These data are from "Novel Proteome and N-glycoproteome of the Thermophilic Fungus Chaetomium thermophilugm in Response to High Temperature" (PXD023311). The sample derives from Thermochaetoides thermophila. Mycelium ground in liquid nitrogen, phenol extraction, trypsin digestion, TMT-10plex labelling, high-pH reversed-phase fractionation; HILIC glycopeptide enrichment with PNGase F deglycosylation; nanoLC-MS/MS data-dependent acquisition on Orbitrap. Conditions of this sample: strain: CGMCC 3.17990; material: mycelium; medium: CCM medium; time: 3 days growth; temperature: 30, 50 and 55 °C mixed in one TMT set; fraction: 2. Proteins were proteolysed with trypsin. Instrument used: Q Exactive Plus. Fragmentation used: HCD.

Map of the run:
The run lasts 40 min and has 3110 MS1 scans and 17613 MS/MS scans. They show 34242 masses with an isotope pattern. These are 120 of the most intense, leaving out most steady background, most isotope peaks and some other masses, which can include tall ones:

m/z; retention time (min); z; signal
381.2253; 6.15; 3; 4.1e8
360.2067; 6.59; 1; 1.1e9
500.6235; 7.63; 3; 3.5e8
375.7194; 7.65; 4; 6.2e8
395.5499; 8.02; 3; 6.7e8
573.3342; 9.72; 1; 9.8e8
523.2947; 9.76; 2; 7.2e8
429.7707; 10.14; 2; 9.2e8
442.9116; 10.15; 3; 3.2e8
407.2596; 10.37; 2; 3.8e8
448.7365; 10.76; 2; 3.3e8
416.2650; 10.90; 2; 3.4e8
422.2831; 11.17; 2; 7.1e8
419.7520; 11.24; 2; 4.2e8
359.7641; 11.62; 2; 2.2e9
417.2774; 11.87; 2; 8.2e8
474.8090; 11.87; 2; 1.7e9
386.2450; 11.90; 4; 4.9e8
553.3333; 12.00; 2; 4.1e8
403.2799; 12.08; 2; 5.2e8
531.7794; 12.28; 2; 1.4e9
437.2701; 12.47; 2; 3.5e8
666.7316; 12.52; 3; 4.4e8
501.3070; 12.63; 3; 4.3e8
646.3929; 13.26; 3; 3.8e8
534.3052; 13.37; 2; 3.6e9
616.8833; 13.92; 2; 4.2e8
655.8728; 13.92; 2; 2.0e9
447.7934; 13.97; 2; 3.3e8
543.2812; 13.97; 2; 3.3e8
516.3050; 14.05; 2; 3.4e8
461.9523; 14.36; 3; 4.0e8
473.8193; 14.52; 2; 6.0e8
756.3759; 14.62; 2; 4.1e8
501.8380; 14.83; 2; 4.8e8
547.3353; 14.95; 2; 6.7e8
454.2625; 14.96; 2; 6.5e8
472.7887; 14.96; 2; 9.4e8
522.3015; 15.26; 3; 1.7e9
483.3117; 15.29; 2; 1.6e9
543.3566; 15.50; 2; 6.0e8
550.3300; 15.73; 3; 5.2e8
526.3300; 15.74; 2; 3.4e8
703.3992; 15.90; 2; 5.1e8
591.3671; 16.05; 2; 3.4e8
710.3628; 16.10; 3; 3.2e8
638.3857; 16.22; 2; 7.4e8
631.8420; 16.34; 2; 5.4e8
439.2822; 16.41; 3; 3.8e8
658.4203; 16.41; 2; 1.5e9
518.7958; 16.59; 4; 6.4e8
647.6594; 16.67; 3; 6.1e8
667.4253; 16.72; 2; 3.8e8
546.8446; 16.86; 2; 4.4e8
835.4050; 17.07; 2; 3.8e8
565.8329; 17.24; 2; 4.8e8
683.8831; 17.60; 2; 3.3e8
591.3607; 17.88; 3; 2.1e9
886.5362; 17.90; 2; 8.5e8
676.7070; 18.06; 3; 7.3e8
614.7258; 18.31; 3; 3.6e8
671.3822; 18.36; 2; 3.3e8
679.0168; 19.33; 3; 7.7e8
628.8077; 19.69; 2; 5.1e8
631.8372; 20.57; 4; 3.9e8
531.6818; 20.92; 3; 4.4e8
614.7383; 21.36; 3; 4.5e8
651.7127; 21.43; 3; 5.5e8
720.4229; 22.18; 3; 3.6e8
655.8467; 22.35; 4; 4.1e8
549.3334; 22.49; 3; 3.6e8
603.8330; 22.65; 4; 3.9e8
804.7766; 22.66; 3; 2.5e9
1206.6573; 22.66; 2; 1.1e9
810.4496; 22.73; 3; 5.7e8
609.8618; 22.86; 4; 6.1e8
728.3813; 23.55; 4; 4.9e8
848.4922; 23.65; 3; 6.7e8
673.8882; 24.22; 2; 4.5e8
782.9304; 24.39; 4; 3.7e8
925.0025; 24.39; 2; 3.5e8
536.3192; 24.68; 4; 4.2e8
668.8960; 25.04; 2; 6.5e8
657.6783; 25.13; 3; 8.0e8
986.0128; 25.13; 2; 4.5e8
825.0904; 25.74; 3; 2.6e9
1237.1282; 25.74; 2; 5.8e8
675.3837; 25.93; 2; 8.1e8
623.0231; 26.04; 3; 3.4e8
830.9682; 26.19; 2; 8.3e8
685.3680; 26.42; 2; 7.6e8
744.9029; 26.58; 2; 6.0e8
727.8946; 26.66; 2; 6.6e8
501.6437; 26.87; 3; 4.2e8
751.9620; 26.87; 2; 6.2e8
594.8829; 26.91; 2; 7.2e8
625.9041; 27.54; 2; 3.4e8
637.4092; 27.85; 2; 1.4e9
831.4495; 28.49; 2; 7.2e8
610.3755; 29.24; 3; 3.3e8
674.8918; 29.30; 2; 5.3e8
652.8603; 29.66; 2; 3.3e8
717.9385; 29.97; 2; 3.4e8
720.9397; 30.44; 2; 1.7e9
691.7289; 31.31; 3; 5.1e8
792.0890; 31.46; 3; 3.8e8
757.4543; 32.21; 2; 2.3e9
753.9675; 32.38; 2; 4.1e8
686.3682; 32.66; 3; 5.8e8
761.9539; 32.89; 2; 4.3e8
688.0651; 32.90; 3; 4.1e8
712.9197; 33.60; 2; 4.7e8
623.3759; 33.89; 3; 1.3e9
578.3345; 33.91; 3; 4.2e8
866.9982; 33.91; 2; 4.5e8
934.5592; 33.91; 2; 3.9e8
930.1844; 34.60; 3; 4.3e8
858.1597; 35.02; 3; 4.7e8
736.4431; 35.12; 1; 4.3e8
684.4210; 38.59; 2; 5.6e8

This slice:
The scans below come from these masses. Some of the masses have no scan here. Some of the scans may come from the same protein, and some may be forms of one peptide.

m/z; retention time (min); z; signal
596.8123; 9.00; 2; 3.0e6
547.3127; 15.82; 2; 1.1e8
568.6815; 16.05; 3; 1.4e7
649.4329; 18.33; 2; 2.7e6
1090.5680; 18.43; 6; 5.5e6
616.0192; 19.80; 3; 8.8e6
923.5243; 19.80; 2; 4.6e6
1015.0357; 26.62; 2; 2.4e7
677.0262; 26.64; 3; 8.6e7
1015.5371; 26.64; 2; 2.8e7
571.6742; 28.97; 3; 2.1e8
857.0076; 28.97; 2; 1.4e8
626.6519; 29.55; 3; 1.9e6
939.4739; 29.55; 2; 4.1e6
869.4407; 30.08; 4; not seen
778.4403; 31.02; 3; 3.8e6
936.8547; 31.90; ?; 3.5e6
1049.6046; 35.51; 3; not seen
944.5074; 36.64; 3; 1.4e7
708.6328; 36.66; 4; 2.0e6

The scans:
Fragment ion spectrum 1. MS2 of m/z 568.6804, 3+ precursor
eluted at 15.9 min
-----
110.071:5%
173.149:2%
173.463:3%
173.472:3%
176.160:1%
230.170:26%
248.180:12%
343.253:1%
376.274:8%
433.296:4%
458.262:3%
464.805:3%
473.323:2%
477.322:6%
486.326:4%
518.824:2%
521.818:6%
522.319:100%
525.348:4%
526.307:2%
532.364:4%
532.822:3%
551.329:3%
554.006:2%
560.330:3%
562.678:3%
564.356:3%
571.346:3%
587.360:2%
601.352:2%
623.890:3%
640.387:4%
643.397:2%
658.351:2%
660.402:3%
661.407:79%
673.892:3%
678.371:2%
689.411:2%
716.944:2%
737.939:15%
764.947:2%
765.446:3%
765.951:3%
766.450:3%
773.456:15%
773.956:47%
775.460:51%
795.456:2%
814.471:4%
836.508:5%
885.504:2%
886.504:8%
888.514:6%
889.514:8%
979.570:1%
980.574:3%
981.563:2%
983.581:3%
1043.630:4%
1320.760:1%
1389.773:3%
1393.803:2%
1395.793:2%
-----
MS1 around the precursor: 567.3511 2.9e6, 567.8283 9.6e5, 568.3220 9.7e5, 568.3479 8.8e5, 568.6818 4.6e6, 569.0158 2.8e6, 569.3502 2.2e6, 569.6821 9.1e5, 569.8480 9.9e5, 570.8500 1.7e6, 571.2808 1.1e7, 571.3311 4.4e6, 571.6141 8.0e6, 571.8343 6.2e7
Peptide: [+229.1629]-PMLK[+229.1629]DPSTK[+229.1629], probability 99%
Protein: 2-isopropylmalate synthase (CTHT_0012270, G0S142, Chaetomium thermophilum)
What each peak is:
-----
110.071:5% ?
173.149:2% ?
173.463:3% ?
173.472:3% ?
176.160:1% ?
230.170:26% tag ion
248.180:12% ?
343.253:1% ?
376.274:8% y1
433.296:4% ?
458.262:3% b2
464.805:3% b4(2+)
473.323:2% ?
477.322:6% y2
486.326:4% ?
518.824:2% ?
521.818:6% ?
522.319:100% b5(2+)
525.348:4% ?
526.307:2% ?
532.364:4% ?
532.822:3% ?
551.329:3% ?
554.006:2% ?
560.330:3% ?
562.678:3% precursor-H2O(3+)
564.356:3% y3
571.346:3% b3
587.360:2% ?
601.352:2% ?
623.890:3% y7(2+)
640.387:4% ?
643.397:2% y4-H2O
658.351:2% ?
660.402:3% ?
661.407:79% y4
673.892:3% ?
678.371:2% ?
689.411:2% y8(2+)
716.944:2% ?
737.939:15% ?
764.947:2% ?
765.446:3% ?
765.951:3% ?
766.450:3% ?
773.456:15% ?
773.956:47% ?
775.460:51% ?
795.456:2% ?
814.471:4% ?
836.508:5% ?
885.504:2% ?
886.504:8% ?
888.514:6% ?
889.514:8% ?
979.570:1% ?
980.574:3% ?
981.563:2% ?
983.581:3% ?
1043.630:4% b5
1320.760:1% ?
1389.773:3% ?
1393.803:2% ?
1395.793:2% ?
-----

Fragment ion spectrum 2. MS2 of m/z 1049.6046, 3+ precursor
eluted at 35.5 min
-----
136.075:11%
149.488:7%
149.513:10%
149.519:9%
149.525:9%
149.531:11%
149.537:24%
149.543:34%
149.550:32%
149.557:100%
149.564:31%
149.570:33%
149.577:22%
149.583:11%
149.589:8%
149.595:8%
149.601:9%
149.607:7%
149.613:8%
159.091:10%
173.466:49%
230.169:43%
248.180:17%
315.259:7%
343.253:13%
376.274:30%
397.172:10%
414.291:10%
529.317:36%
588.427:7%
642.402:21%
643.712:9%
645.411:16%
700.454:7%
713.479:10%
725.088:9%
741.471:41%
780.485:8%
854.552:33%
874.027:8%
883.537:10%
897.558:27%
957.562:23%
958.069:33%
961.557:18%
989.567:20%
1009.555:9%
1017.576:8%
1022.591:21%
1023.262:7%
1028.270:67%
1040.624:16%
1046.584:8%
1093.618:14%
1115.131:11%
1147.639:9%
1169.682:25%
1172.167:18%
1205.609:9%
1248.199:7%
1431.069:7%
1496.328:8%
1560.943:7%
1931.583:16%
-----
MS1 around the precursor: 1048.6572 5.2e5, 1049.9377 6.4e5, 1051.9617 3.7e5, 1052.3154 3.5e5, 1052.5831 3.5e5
Peptide: [+229.1629]-LADLVLWEPAWFGTK[+229.1629]PEM[+15.9949]VLK[+229.1629], probability 99%
Protein: Urease (CTHT_0060560, G0SF25, Chaetomium thermophilum)
What each peak is:
-----
136.075:11% ?
149.488:7% ?
149.513:10% ?
149.519:9% ?
149.525:9% ?
149.531:11% ?
149.537:24% ?
149.543:34% ?
149.550:32% ?
149.557:100% ?
149.564:31% ?
149.570:33% ?
149.577:22% ?
149.583:11% ?
149.589:8% ?
149.595:8% ?
149.601:9% ?
149.607:7% ?
149.613:8% ?
159.091:10% imm. W
173.466:49% ?
230.169:43% tag ion
248.180:17% ?
315.259:7% a1
343.253:13% b1
376.274:30% y1
397.172:10% ?
414.291:10% b2
529.317:36% b3
588.427:7% y3
642.402:21% b4
643.712:9% ?
645.411:16% ?
700.454:7% ?
713.479:10% a5
725.088:9% ?
741.471:41% b5
780.485:8% ?
854.552:33% b6
874.027:8% ?
883.537:10% ?
897.558:27% y6-CH4SO
957.562:23% y13-CH4SO(2+)
958.069:33% y13-CH4SO(2+) iso1
961.557:18% y6
989.567:20% y13(2+)
1009.555:9% ?
1017.576:8% ?
1022.591:21% ?
1023.262:7% ?
1028.270:67% precursor-CH4SO(3+)
1040.624:16% b7
1046.584:8% ?
1093.618:14% b15(2+)
1115.131:11% ?
1147.639:9% ?
1169.682:25% b8
1172.167:18% ?
1205.609:9% ?
1248.199:7% ?
1431.069:7% ?
1496.328:8% ?
1560.943:7% ?
1931.583:16% ?
-----

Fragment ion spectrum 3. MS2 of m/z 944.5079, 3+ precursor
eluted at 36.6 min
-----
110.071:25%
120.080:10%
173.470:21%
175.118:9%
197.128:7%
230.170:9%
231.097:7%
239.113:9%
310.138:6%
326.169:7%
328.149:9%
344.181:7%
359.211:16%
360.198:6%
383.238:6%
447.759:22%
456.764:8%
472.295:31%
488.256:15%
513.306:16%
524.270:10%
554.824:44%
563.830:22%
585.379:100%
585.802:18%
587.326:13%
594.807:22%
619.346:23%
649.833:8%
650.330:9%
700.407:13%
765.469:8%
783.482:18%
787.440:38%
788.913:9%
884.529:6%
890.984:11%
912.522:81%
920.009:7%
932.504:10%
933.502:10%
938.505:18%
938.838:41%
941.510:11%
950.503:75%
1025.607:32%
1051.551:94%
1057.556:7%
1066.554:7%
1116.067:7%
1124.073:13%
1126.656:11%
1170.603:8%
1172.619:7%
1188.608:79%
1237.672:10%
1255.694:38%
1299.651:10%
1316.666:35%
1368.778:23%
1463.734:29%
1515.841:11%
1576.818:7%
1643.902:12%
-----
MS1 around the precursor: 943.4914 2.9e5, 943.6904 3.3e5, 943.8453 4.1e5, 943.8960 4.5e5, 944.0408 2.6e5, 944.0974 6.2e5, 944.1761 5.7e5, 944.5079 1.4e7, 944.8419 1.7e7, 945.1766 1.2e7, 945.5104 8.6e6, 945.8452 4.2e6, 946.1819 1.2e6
Peptide: [+229.1629]-ELLPTEITELFQHTYSLVQNAR, probability 99%
Protein: 2-isopropylmalate synthase (CTHT_0012270, G0S142, Chaetomium thermophilum)
What each peak is:
-----
110.071:25% imm. H
120.080:10% imm. F
173.470:21% ?
175.118:9% y1
197.128:7% ?
230.170:9% tag ion
231.097:7% TE internal
239.113:9% HT internal
310.138:6% PTE-H2O internal
326.169:7% TEI-H2O internal
328.149:9% PTE internal
344.181:7% TEI internal
359.211:16% b1
360.198:6% y3
383.238:6% ?
447.759:22% ?
456.764:8% ?
472.295:31% b2
488.256:15% y4
513.306:16% ?
524.270:10% ?
554.824:44% ?
563.830:22% ?
585.379:100% b3
585.802:18% y10-H2O(2+)
587.326:13% y5
594.807:22% y10(2+)
619.346:23% ?
649.833:8% y11-H2O(2+)
650.330:9% y11-NH3(2+)
700.407:13% y6
765.469:8% b5-H2O
783.482:18% b5
787.440:38% y7
788.913:9% y13(2+)
884.529:6% a6
890.984:11% b13(2+)
912.522:81% b6
920.009:7% ?
932.504:10% ?
933.502:10% ?
938.505:18% precursor-H2O(3+)
938.838:41% precursor-NH3(3+)
941.510:11% b14(2+)
950.503:75% y8
1025.607:32% b7
1051.551:94% y9
1057.556:7% b16-H2O(2+)
1066.554:7% b16(2+)
1116.067:7% ?
1124.073:13% y19(2+)
1126.656:11% b8
1170.603:8% y10-H2O
1172.619:7% ?
1188.608:79% y10
1237.672:10% ?
1255.694:38% b9
1299.651:10% y11-NH3
1316.666:35% y11
1368.778:23% b10
1463.734:29% y12
1515.841:11% b11
1576.818:7% y13
1643.902:12% b12
-----

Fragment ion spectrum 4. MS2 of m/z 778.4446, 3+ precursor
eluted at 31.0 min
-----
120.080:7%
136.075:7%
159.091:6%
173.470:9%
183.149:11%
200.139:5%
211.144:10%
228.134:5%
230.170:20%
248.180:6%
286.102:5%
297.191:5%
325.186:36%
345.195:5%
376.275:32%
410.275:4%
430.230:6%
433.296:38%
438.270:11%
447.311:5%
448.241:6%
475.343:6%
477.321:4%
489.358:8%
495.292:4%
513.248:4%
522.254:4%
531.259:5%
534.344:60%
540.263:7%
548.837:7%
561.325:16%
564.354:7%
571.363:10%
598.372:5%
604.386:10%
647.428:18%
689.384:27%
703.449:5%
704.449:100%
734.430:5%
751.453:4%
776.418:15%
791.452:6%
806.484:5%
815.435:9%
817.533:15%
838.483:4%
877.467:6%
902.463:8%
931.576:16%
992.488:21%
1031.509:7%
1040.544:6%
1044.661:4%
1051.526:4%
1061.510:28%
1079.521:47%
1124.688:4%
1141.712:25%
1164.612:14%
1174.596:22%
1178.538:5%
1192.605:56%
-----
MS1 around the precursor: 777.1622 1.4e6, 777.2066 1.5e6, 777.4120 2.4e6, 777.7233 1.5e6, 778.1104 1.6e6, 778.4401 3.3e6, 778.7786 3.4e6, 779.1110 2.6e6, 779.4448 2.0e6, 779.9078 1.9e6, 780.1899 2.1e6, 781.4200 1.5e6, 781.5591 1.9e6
Peptide: [+229.1629]-SMLQSTDSLPLNIGITGK[+229.1629], probability 99%
Protein: Urease (CTHT_0060560, G0SF25, Chaetomium thermophilum)
What each peak is:
-----
120.080:7% ?
136.075:7% ?
159.091:6% ?
173.470:9% ?
183.149:11% LP-CO internal
200.139:5% LN-CO internal
211.144:10% LP internal
228.134:5% LN internal
230.170:20% tag ion
248.180:6% ?
286.102:5% ?
297.191:5% ?
325.186:36% PLN internal
345.195:5% ?
376.275:32% y1
410.275:4% ?
430.230:6% b2-H2O
433.296:38% y2
438.270:11% LPLN internal
447.311:5% ?
448.241:6% b2
475.343:6% ?
477.321:4% ?
489.358:8% ?
495.292:4% PLNIG internal
513.248:4% ?
522.254:4% ?
531.259:5% ?
534.344:60% y3
540.263:7% ?
548.837:7% ?
561.325:16% b3
564.354:7% ?
571.363:10% y9(2+)
598.372:5% ?
604.386:10% ?
647.428:18% y4
689.384:27% b4
703.449:5% ?
704.449:100% y5
734.430:5% ?
751.453:4% ?
776.418:15% b5
791.452:6% ?
806.484:5% ?
815.435:9% ?
817.533:15% y6
838.483:4% ?
877.467:6% b6
902.463:8% ?
931.576:16% y7
992.488:21% b7
1031.509:7% ?
1040.544:6% ?
1044.661:4% y8
1051.526:4% a8
1061.510:28% b8-H2O
1079.521:47% b8
1124.688:4% y9-NH3
1141.712:25% y9
1164.612:14% a9
1174.596:22% b9-H2O
1178.538:5% ?
1192.605:56% b9
-----

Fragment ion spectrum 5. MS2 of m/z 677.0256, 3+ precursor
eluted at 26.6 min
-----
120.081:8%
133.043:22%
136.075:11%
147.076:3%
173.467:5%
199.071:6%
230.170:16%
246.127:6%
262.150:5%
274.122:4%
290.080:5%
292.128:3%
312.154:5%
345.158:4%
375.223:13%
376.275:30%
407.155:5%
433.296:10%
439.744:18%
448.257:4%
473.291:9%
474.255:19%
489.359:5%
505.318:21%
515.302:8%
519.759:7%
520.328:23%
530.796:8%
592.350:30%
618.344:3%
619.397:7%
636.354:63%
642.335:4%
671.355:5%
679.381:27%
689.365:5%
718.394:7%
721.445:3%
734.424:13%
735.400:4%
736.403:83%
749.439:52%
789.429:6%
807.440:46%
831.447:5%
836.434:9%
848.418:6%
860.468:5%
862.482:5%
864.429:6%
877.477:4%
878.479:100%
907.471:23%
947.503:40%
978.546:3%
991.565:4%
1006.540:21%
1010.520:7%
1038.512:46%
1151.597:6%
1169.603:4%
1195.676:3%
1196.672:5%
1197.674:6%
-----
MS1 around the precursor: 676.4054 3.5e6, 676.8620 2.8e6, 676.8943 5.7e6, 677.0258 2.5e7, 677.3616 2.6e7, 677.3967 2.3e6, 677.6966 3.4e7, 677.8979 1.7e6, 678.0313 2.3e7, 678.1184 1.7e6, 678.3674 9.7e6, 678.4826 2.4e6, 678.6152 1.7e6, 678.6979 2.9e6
Peptide: [+229.1629]-AATYIEC[+57.0215]IAAGSSEK[+229.1629], probability 99%
Protein: 2-isopropylmalate synthase (CTHT_0012270, G0S142, Chaetomium thermophilum)
What each peak is:
-----
120.081:8% ?
133.043:22% imm. C(cam)
136.075:11% imm. Y
147.076:3% ?
173.467:5% ?
199.071:6% ?
230.170:16% tag ion
246.127:6% C[+57.0215]I-CO internal
262.150:5% ?
274.122:4% C[+57.0215]I internal
290.080:5% EC[+57.0215] internal
292.128:3% ?
312.154:5% ?
345.158:4% C[+57.0215]IA internal
375.223:13% ?
376.275:30% y1
407.155:5% ?
433.296:10% ?
439.744:18% y7(2+)
448.257:4% ?
473.291:9% b3
474.255:19% ?
489.359:5% ?
505.318:21% y2
515.302:8% ?
519.759:7% ?
520.328:23% ?
530.796:8% ?
592.350:30% y3
618.344:3% b4-H2O
619.397:7% ?
636.354:63% b4
642.335:4% ?
671.355:5% precursor-NH3(3+)
679.381:27% y4
689.365:5% ?
718.394:7% y5-H2O
721.445:3% a5
734.424:13% ?
735.400:4% ?
736.403:83% y5
749.439:52% b5
789.429:6% y6-H2O
807.440:46% y6
831.447:5% ?
836.434:9% ?
848.418:6% ?
860.468:5% b6-H2O
862.482:5% ?
864.429:6% ?
877.477:4% ?
878.479:100% b6
907.471:23% ?
947.503:40% ?
978.546:3% ?
991.565:4% y8
1006.540:21% ?
1010.520:7% a7
1038.512:46% b7
1151.597:6% b8
1169.603:4% ?
1195.676:3% ?
1196.672:5% ?
1197.674:6% ?
-----

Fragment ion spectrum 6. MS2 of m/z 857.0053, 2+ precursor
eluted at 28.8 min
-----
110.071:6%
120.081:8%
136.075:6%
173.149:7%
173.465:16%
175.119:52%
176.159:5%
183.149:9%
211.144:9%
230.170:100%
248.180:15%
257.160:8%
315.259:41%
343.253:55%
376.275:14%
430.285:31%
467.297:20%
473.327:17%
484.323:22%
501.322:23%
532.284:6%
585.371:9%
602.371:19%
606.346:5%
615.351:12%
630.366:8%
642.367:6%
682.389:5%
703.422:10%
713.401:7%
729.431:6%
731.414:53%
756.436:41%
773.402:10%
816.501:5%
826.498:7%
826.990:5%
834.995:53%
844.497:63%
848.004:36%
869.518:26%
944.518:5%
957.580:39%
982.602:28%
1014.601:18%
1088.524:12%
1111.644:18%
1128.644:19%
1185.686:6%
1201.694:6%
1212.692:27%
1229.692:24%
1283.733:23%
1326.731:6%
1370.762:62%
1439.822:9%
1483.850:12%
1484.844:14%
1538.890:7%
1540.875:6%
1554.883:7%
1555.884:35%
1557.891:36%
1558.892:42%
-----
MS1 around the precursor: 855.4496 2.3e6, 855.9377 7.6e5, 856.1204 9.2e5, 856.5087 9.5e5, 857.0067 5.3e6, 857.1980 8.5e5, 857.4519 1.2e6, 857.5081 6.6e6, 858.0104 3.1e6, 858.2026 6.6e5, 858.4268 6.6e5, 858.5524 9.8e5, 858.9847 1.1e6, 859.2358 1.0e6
Peptide: [+229.1629]-LSATELIGNTPLVR, probability 99%
Protein: Cystathionine beta-synthase (CTHT_0022050, G0S402, Chaetomium thermophilum)
What each peak is:
-----
110.071:6% ?
120.081:8% ?
136.075:6% ?
173.149:7% ?
173.465:16% ?
175.119:52% y1
176.159:5% ?
183.149:9% PL-CO internal
211.144:9% PL internal
230.170:100% tag ion
248.180:15% ?
257.160:8% y2-NH3
315.259:41% a1
343.253:55% b1
376.275:14% ?
430.285:31% b2
467.297:20% y4-NH3
473.327:17% a3
484.323:22% y4
501.322:23% b3
532.284:6% ?
585.371:9% y5
602.371:19% b4
606.346:5% ?
615.351:12% ?
630.366:8% ?
642.367:6% y12(2+)
682.389:5% y6-NH3
703.422:10% a5
713.401:7% b5-H2O
729.431:6% ?
731.414:53% b5
756.436:41% y7
773.402:10% ?
816.501:5% a6
826.498:7% ?
826.990:5% ?
834.995:53% ?
844.497:63% b6
848.004:36% precursor-H2O(2+)
869.518:26% y8
944.518:5% ?
957.580:39% b7
982.602:28% y9
1014.601:18% b8
1088.524:12% ?
1111.644:18% y10
1128.644:19% b9
1185.686:6% ?
1201.694:6% a10
1212.692:27% y11
1229.692:24% b10
1283.733:23% y12
1326.731:6% ?
1370.762:62% y13
1439.822:9% b12
1483.850:12% ?
1484.844:14% ?
1538.890:7% b13
1540.875:6% ?
1554.883:7% ?
1555.884:35% ?
1557.891:36% ?
1558.892:42% ?
-----

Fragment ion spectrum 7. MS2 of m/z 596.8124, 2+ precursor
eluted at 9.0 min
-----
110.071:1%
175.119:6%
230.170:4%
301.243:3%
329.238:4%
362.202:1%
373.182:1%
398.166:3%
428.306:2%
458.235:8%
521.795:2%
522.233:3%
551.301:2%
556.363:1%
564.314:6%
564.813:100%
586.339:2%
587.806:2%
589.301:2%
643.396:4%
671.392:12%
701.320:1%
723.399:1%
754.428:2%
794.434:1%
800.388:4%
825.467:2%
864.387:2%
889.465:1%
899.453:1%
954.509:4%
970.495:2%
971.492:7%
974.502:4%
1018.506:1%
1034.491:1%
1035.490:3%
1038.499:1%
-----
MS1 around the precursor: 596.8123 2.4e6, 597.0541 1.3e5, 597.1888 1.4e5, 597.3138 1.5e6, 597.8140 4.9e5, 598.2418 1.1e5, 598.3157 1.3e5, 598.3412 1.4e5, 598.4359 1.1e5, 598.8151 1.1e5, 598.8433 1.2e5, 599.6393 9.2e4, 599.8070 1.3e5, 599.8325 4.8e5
Peptide: [+229.1629]-VVQDM[+15.9949]AER, probability 99%
Protein: 2-isopropylmalate synthase (CTHT_0012270, G0S142, Chaetomium thermophilum)
What each peak is:
-----
110.071:1% ?
175.119:6% y1
230.170:4% tag ion
301.243:3% a1
329.238:4% b1
362.202:1% ?
373.182:1% ?
398.166:3% ?
428.306:2% b2
458.235:8% y4-CH4SO
521.795:2% ?
522.233:3% y4
551.301:2% ?
556.363:1% b3
564.314:6% ?
564.813:100% precursor-CH4SO(2+)
586.339:2% ?
587.806:2% precursor-H2O(2+)
589.301:2% ?
643.396:4% a4
671.392:12% b4
701.320:1% y6-CH4SO
723.399:1% ?
754.428:2% b5-CH4SO
794.434:1% ?
800.388:4% y7-CH4SO
825.467:2% b6-CH4SO
864.387:2% y7
889.465:1% b6
899.453:1% ?
954.509:4% b7-CH4SO
970.495:2% ?
971.492:7% ?
974.502:4% ?
1018.506:1% b7
1034.491:1% ?
1035.490:3% ?
1038.499:1% ?
-----

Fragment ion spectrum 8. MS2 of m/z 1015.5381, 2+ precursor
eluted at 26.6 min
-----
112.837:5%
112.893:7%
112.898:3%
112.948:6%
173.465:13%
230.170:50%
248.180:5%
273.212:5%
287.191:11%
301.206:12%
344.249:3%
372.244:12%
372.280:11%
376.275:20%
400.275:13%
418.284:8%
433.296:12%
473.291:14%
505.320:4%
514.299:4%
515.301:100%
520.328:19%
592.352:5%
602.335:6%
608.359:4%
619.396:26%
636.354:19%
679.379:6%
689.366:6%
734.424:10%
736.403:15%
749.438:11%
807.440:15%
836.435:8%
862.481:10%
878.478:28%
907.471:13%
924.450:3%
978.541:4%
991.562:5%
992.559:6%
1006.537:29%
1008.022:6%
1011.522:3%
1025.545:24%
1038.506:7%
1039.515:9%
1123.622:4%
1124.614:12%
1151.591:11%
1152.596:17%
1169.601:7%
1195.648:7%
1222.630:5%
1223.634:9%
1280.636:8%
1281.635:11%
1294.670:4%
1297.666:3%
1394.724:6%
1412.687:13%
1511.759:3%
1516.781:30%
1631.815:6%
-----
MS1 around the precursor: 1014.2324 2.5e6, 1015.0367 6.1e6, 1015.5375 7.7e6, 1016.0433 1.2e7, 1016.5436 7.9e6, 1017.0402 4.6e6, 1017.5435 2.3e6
Peptide: [+229.1629]-AATYIEC[+57.0215]IAAGSSEK[+229.1629] at M+1, probability 99%
Protein: 2-isopropylmalate synthase (CTHT_0012270, G0S142, Chaetomium thermophilum)
What each peak is:
-----
112.837:5% ?
112.893:7% ?
112.898:3% ?
112.948:6% ?
173.465:13% ?
230.170:50% tag ion
248.180:5% ?
273.212:5% a1
287.191:11% ?
301.206:12% b1
344.249:3% a2
372.244:12% b2
372.280:11% ?
376.275:20% y1
400.275:13% ?
418.284:8% ?
433.296:12% ?
473.291:14% b3
505.320:4% y2
514.299:4% ?
515.301:100% ?
520.328:19% ?
592.352:5% y3
602.335:6% ?
608.359:4% a4
619.396:26% ?
636.354:19% b4
679.379:6% y4
689.366:6% ?
734.424:10% ?
736.403:15% y5
749.438:11% b5
807.440:15% y6
836.435:8% ?
862.481:10% ?
878.478:28% b6
907.471:13% ?
924.450:3% ?
978.541:4% ?
991.562:5% y8
992.559:6% y8 iso1
1006.537:29% ?
1008.022:6% ?
1011.522:3% ?
1025.545:24% ?
1038.506:7% b7
1039.515:9% b7 iso1
1123.622:4% ?
1124.614:12% ?
1151.591:11% b8
1152.596:17% b8 iso1
1169.601:7% ?
1195.648:7% ?
1222.630:5% b9
1223.634:9% b9 iso1
1280.636:8% y10
1281.635:11% y10 iso1
1294.670:4% ?
1297.666:3% ?
1394.724:6% ?
1412.687:13% ?
1511.759:3% ?
1516.781:30% ?
1631.815:6% ?
-----

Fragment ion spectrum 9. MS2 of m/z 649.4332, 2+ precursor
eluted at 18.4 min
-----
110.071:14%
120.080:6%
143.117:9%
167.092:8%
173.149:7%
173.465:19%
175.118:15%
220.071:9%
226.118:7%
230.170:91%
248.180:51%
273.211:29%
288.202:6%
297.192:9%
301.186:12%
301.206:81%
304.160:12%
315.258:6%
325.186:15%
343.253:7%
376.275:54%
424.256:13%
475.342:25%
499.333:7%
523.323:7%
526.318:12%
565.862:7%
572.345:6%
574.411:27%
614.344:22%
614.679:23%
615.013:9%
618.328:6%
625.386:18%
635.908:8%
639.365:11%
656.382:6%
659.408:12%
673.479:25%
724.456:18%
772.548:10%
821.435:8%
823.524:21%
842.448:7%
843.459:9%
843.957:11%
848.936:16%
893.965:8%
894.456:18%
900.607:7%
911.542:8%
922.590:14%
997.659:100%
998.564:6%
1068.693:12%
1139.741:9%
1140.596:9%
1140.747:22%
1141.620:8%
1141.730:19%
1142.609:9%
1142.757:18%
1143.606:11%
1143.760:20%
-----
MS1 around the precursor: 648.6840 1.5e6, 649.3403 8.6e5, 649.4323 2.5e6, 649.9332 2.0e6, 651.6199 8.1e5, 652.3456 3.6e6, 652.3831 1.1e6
Peptide: [+229.1629]-APGAVVVVK[+229.1629], probability 99%
Protein: Urease (CTHT_0060560, G0SF25, Chaetomium thermophilum)
What each peak is:
-----
110.071:14% ?
120.080:6% ?
143.117:9% ?
167.092:8% ?
173.149:7% ?
173.465:19% ?
175.118:15% ?
220.071:9% ?
226.118:7% PGA internal
230.170:91% tag ion
248.180:51% ?
273.211:29% a1
288.202:6% ?
297.192:9% ?
301.186:12% ?
301.206:81% b1
304.160:12% ?
315.258:6% ?
325.186:15% PGAV internal
343.253:7% ?
376.275:54% y1
424.256:13% PGAVV internal
475.342:25% y2
499.333:7% y8(2+)
523.323:7% PGAVVV internal
526.318:12% b4
565.862:7% ?
572.345:6% ?
574.411:27% y3
614.344:22% ?
614.679:23% ?
615.013:9% ?
618.328:6% ?
625.386:18% b5
635.908:8% ?
639.365:11% ?
656.382:6% ?
659.408:12% ?
673.479:25% y4
724.456:18% b6
772.548:10% y5
821.435:8% ?
823.524:21% b7
842.448:7% ?
843.459:9% ?
843.957:11% ?
848.936:16% ?
893.965:8% ?
894.456:18% ?
900.607:7% y7
911.542:8% ?
922.590:14% b8
997.659:100% y8
998.564:6% ?
1068.693:12% ?
1139.741:9% ?
1140.596:9% ?
1140.747:22% ?
1141.620:8% ?
1141.730:19% ?
1142.609:9% ?
1142.757:18% ?
1143.606:11% ?
1143.760:20% ?
-----

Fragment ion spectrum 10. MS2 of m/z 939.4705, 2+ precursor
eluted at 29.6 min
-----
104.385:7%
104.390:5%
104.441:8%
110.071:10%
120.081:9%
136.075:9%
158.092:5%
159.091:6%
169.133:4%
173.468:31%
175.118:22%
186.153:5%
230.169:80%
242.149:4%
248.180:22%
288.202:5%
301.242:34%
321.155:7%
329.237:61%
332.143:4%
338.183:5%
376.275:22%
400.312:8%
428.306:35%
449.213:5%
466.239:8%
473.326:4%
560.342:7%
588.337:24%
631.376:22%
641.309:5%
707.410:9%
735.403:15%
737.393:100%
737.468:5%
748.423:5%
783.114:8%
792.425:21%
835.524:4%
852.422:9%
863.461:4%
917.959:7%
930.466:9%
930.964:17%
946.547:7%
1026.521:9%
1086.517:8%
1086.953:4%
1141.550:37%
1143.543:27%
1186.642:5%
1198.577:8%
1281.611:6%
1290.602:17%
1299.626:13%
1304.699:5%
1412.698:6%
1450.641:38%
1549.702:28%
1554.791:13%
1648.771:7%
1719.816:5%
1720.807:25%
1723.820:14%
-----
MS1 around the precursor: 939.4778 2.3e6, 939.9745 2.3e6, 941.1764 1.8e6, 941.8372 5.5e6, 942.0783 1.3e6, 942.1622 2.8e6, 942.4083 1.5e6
Peptide: [+229.1629]-VVC[+57.0215]FGFSDGTLQYR, probability 99%
Protein: Mediator of RNA polymerase II transcription subunit 16 (MED16, G0SEV7, Chaetomium thermophilum)
What each peak is:
-----
104.385:7% ?
104.390:5% ?
104.441:8% ?
110.071:10% ?
120.081:9% imm. F
136.075:9% imm. Y
158.092:5% y1-NH3
159.091:6% ?
169.133:4% ?
173.468:31% ?
175.118:22% y1
186.153:5% ?
230.169:80% tag ion
242.149:4% LQ internal
248.180:22% ?
288.202:5% ?
301.242:34% a1
321.155:7% y2-NH3
329.237:61% b1
332.143:4% ?
338.183:5% y2
376.275:22% ?
400.312:8% a2
428.306:35% b2
449.213:5% y3-NH3
466.239:8% y3
473.326:4% ?
560.342:7% a3
588.337:24% b3
631.376:22% ?
641.309:5% ?
707.410:9% a4
735.403:15% b4
737.393:100% y6
737.468:5% ?
748.423:5% ?
783.114:8% ?
792.425:21% b5
835.524:4% ?
852.422:9% y7
863.461:4% ?
917.959:7% ?
930.466:9% precursor-H2O(2+)
930.964:17% precursor-NH3(2+)
946.547:7% ?
1026.521:9% b7
1086.517:8% y9
1086.953:4% ?
1141.550:37% b8
1143.543:27% y10
1186.642:5% ?
1198.577:8% b9
1281.611:6% b10-H2O
1290.602:17% y11
1299.626:13% b10
1304.699:5% ?
1412.698:6% b11
1450.641:38% y12
1549.702:28% y13
1554.791:13% ?
1648.771:7% ?
1719.816:5% ?
1720.807:25% ?
1723.820:14% ?
-----

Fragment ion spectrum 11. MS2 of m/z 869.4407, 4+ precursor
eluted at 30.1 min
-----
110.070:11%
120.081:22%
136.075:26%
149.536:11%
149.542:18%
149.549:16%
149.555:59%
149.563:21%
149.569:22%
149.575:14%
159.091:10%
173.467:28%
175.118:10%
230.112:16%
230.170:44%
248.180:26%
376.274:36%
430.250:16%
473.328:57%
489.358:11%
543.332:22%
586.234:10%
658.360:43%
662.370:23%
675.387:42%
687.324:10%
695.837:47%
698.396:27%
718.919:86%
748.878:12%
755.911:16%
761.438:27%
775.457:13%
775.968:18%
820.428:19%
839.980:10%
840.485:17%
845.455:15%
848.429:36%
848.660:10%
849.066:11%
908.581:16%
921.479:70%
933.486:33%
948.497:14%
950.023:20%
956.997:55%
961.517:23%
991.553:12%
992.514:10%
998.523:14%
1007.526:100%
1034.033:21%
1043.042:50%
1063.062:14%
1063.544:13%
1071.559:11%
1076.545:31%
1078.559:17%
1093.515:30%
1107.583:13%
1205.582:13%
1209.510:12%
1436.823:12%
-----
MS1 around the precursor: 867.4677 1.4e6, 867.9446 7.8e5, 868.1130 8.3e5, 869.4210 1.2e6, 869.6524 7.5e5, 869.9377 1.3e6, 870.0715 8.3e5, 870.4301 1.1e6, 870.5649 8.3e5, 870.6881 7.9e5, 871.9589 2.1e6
Peptide: unassigned

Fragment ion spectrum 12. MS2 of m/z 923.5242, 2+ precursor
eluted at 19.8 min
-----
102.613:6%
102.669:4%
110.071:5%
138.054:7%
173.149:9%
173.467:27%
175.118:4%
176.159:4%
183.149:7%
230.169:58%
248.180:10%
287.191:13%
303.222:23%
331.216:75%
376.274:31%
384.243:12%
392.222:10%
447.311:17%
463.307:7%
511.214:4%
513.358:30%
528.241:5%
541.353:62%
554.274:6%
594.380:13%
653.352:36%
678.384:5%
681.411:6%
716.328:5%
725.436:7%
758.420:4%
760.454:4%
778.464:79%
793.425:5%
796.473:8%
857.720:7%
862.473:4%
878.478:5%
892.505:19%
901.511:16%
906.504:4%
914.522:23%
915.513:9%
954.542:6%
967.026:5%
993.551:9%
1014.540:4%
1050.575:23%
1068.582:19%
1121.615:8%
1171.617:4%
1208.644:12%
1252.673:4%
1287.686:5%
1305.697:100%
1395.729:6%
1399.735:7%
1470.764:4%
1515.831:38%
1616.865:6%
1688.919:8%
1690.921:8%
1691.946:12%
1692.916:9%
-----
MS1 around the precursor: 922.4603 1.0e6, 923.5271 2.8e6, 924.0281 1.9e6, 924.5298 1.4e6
Peptide: [+229.1629]-TPIPSAGTNPSFAK[+229.1629], probability 99%
Protein: Lipoyl synthase, mitochondrial (CTHT_0014790, G0S1T9, Chaetomium thermophilum)
What each peak is:
-----
102.613:6% ?
102.669:4% ?
110.071:5% ?
138.054:7% ?
173.149:9% ?
173.467:27% ?
175.118:4% ?
176.159:4% ?
183.149:7% ?
230.169:58% tag ion
248.180:10% ?
287.191:13% ?
303.222:23% a1
331.216:75% b1
376.274:31% y1
384.243:12% ?
392.222:10% ?
447.311:17% y2
463.307:7% ?
511.214:4% ?
513.358:30% a3
528.241:5% PSAGTN internal
541.353:62% b3
554.274:6% ?
594.380:13% y3
653.352:36% y11(2+)
678.384:5% ?
681.411:6% y4
716.328:5% ?
725.436:7% b5
758.420:4% y13(2+)
760.454:4% y5-H2O
778.464:79% y5
793.425:5% ?
796.473:8% b6
857.720:7% ?
862.473:4% ?
878.478:5% ?
892.505:19% y6
901.511:16% ?
906.504:4% ?
914.522:23% precursor-H2O(2+)
915.513:9% ?
954.542:6% b8
967.026:5% ?
993.551:9% y7
1014.540:4% ?
1050.575:23% y8
1068.582:19% b9
1121.615:8% y9
1171.617:4% ?
1208.644:12% y10
1252.673:4% b11
1287.686:5% y11-H2O
1305.697:100% y11
1395.729:6% ?
1399.735:7% b12
1470.764:4% b13
1515.831:38% y13
1616.865:6% ?
1688.919:8% ?
1690.921:8% ?
1691.946:12% ?
1692.916:9% ?
-----

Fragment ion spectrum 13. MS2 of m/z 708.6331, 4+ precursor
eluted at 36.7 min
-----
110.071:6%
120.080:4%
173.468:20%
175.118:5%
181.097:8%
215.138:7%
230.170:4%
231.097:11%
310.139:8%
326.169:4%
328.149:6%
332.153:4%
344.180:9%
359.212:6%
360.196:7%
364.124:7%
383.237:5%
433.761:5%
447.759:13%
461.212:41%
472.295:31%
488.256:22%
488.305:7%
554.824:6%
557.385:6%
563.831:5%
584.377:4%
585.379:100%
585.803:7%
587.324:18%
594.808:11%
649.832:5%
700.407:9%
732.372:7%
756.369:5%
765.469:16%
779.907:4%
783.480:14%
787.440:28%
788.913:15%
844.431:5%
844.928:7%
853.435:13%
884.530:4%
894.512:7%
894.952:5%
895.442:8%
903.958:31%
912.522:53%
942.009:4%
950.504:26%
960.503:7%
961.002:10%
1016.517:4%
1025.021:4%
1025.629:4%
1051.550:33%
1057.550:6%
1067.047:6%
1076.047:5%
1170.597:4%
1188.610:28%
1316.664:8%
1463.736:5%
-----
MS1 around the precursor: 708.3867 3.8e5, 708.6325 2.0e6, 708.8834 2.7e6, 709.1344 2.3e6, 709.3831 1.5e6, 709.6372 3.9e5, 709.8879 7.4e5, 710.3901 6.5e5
Same neutral mass as scan 3, in a different charge state and at about the same time. Recurring here: that scan's y7, y8, y9, y10, y10(2+), y11, y12 and y13(2+).
Peptide: [+229.1629]-ELLPTEITELFQHTYSLVQNAR, probability 99%
Protein: 2-isopropylmalate synthase (CTHT_0012270, G0S142, Chaetomium thermophilum)
What each peak is:
-----
110.071:6% imm. H
120.080:4% imm. F
173.468:20% ?
175.118:5% y1
181.097:8% ?
215.138:7% IT internal
230.170:4% tag ion
231.097:11% TE internal
310.139:8% PTE-H2O internal
326.169:4% TEI-H2O internal
328.149:6% PTE internal
332.153:4% ?
344.180:9% TEI internal
359.212:6% b1
360.196:7% y3
364.124:7% ?
383.237:5% ?
433.761:5% ?
447.759:13% ?
461.212:41% ?
472.295:31% b2
488.256:22% y4
488.305:7% ?
554.824:6% ?
557.385:6% a3
563.831:5% ?
584.377:4% ?
585.379:100% b3
585.803:7% y10-H2O(2+)
587.324:18% y5
594.808:11% y10(2+)
649.832:5% y11-H2O(2+)
700.407:9% y6
732.372:7% y12(2+)
756.369:5% ?
765.469:16% b5-H2O
779.907:4% y13-H2O(2+)
783.480:14% b5
787.440:28% y7
788.913:15% y13(2+)
844.431:5% y14-H2O(2+)
844.928:7% y14-NH3(2+)
853.435:13% y14(2+)
884.530:4% a6
894.512:7% b6-H2O
894.952:5% y15-H2O(2+)
895.442:8% y15-NH3(2+)
903.958:31% y15(2+)
912.522:53% b6
942.009:4% ?
950.504:26% y8
960.503:7% y16(2+)
961.002:10% y16(2+) iso1
1016.517:4% y17-NH3(2+)
1025.021:4% y17(2+)
1025.629:4% ?
1051.550:33% y9
1057.550:6% b16-H2O(2+)
1067.047:6% ?
1076.047:5% ?
1170.597:4% y10-H2O
1188.610:28% y10
1316.664:8% y11
1463.736:5% y12
-----

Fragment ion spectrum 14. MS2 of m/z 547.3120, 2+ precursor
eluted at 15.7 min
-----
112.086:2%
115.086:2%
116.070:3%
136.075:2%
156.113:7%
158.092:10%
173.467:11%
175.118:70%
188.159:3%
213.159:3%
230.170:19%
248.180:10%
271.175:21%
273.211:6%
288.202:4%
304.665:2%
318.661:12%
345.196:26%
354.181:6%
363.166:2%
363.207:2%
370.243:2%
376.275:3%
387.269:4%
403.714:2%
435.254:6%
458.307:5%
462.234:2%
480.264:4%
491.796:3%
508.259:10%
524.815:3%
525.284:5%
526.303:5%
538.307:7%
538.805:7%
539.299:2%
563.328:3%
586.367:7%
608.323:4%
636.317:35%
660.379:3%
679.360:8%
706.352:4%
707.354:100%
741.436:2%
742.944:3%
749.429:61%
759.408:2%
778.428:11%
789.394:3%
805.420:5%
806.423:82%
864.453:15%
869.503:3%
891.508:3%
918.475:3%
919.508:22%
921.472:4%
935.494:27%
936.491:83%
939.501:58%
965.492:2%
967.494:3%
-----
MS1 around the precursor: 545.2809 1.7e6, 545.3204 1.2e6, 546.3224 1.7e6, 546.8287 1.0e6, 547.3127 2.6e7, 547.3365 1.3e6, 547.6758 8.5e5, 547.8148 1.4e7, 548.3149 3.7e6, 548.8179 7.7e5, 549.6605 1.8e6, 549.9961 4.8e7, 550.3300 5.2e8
Peptide: [+229.1629]-DYQAVIR, probability 99%
Protein: 2-isopropylmalate synthase (CTHT_0012270, G0S142, Chaetomium thermophilum)
What each peak is:
-----
112.086:2% imm. R-NH3
115.086:2% ?
116.070:3% ?
136.075:2% imm. Y
156.113:7% ?
158.092:10% y1-NH3
173.467:11% ?
175.118:70% y1
188.159:3% ?
213.159:3% VI internal
230.170:19% tag ion
248.180:10% ?
271.175:21% y2-NH3
273.211:6% ?
288.202:4% y2
304.665:2% ?
318.661:12% ?
345.196:26% b1
354.181:6% ?
363.166:2% YQA internal
363.207:2% ?
370.243:2% y3-NH3
376.275:3% ?
387.269:4% y3
403.714:2% ?
435.254:6% ?
458.307:5% y4
462.234:2% YQAV internal
480.264:4% a2
491.796:3% ?
508.259:10% b2
524.815:3% ?
525.284:5% ?
526.303:5% ?
538.307:7% precursor-H2O(2+)
538.805:7% precursor-H2O(2+) iso1
539.299:2% ?
563.328:3% ?
586.367:7% y5
608.323:4% a3
636.317:35% b3
660.379:3% ?
679.360:8% a4
706.352:4% ?
707.354:100% b4
741.436:2% ?
742.944:3% ?
749.429:61% y6
759.408:2% ?
778.428:11% a5
789.394:3% b5-NH3
805.420:5% ?
806.423:82% b5
864.453:15% ?
869.503:3% ?
891.508:3% a6
918.475:3% ?
919.508:22% b6
921.472:4% ?
935.494:27% ?
936.491:83% ?
939.501:58% ?
965.492:2% ?
967.494:3% ?
-----

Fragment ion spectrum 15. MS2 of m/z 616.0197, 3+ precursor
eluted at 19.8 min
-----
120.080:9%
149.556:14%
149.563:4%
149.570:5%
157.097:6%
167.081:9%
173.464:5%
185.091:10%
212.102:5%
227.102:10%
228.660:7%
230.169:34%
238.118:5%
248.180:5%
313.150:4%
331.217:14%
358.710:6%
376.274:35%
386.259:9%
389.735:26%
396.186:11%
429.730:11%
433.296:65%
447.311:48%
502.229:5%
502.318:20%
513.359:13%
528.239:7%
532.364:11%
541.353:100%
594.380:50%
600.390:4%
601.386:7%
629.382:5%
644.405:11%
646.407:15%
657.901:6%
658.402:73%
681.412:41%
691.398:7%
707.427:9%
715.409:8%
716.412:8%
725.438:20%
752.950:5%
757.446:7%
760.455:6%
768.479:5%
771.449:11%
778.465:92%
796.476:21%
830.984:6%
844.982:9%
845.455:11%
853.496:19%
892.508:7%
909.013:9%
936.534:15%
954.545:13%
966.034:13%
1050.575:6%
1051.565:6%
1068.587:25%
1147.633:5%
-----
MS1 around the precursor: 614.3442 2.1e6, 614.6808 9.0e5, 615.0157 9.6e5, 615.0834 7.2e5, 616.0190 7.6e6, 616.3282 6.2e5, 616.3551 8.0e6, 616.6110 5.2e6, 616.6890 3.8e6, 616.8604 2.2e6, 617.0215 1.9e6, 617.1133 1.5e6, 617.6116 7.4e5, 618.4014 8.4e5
Same neutral mass as scan 12, in a different charge state and at about the same time. Shared peaks include that scan's b9, y1, y2, y3, y4, y5, y6 and y8.
Peptide: [+229.1629]-TPIPSAGTNPSFAK[+229.1629], probability 99%
Protein: Lipoyl synthase, mitochondrial (CTHT_0014790, G0S1T9, Chaetomium thermophilum)
What each peak is:
-----
120.080:9% imm. F
149.556:14% ?
149.563:4% ?
149.570:5% ?
157.097:6% PS-CO internal
167.081:9% PS-H2O internal
173.464:5% ?
185.091:10% PS internal
212.102:5% NP internal
227.102:10% ?
228.660:7% ?
230.169:34% tag ion
238.118:5% ?
248.180:5% ?
313.150:4% TNP internal
331.217:14% b1
358.710:6% ?
376.274:35% y1
386.259:9% ?
389.735:26% y5(2+)
396.186:11% ?
429.730:11% ?
433.296:65% ?
447.311:48% y2
502.229:5% ?
502.318:20% ?
513.359:13% a3
528.239:7% PSAGTN internal
532.364:11% ?
541.353:100% b3
594.380:50% y3
600.390:4% ?
601.386:7% ?
629.382:5% ?
644.405:11% ?
646.407:15% ?
657.901:6% ?
658.402:73% ?
681.412:41% y4
691.398:7% ?
707.427:9% b5-H2O
715.409:8% ?
716.412:8% ?
725.438:20% b5
752.950:5% ?
757.446:7% ?
760.455:6% y5-H2O
768.479:5% a6
771.449:11% ?
778.465:92% y5
796.476:21% b6
830.984:6% ?
844.982:9% ?
845.455:11% ?
853.496:19% b7
892.508:7% y6
909.013:9% ?
936.534:15% b8-H2O
954.545:13% b8
966.034:13% ?
1050.575:6% y8
1051.565:6% b9-NH3
1068.587:25% b9
1147.633:5% b10-H2O
-----

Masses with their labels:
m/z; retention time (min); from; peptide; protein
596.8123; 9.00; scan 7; [+229.1629]-VVQDM[+15.9949]AER; 2-isopropylmalate synthase (G0S142)
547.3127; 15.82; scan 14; [+229.1629]-DYQAVIR; 2-isopropylmalate synthase (G0S142)
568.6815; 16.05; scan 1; [+229.1629]-PMLK[+229.1629]DPSTK[+229.1629]; 2-isopropylmalate synthase (G0S142)
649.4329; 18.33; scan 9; [+229.1629]-APGAVVVVK[+229.1629]; Urease (G0SF25)
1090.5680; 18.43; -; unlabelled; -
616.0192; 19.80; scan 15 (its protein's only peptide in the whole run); [+229.1629]-TPIPSAGTNPSFAK[+229.1629]; Lipoyl synthase, mitochondrial (G0S1T9) (rests on one peptide)
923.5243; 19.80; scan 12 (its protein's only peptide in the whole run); [+229.1629]-TPIPSAGTNPSFAK[+229.1629]; Lipoyl synthase, mitochondrial (G0S1T9) (rests on one peptide)
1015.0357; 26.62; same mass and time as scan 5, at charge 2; [+229.1629]-AATYIEC[+57.0215]IAAGSSEK[+229.1629]; 2-isopropylmalate synthase (G0S142)
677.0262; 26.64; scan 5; [+229.1629]-AATYIEC[+57.0215]IAAGSSEK[+229.1629]; 2-isopropylmalate synthase (G0S142)
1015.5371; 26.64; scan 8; [+229.1629]-AATYIEC[+57.0215]IAAGSSEK[+229.1629] at M+1; 2-isopropylmalate synthase (G0S142)
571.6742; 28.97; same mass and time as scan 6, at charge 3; [+229.1629]-LSATELIGNTPLVR; Cystathionine beta-synthase (G0S402)
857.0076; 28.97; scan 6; [+229.1629]-LSATELIGNTPLVR; Cystathionine beta-synthase (G0S402)
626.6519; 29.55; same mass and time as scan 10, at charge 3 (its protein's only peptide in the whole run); [+229.1629]-VVC[+57.0215]FGFSDGTLQYR; MED16 (rests on one peptide)
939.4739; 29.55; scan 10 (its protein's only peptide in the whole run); [+229.1629]-VVC[+57.0215]FGFSDGTLQYR; MED16 (rests on one peptide)
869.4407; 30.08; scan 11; unlabelled; -
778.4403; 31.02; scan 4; [+229.1629]-SMLQSTDSLPLNIGITGK[+229.1629]; Urease (G0SF25)
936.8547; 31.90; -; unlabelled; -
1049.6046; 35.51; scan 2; [+229.1629]-LADLVLWEPAWFGTK[+229.1629]PEM[+15.9949]VLK[+229.1629]; Urease (G0SF25)
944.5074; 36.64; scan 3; [+229.1629]-ELLPTEITELFQHTYSLVQNAR; 2-isopropylmalate synthase (G0S142)
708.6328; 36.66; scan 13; [+229.1629]-ELLPTEITELFQHTYSLVQNAR; 2-isopropylmalate synthase (G0S142)

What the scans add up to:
- Scans 1, 3, 5, 7, 8, 13 and 14: 5 peptides of 2-isopropylmalate synthase (CTHT_0012270, G0S142, Chaetomium thermophilum). These scans cover residues 2-10, 381-387, 420-427, 431-452 and 539-553 of its 614 residues.
- Scans 2, 4 and 9: 3 peptides of Urease (CTHT_0060560, G0SF25, Chaetomium thermophilum). These scans cover residues 135-143, 453-470 and 704-724 of its 840 residues.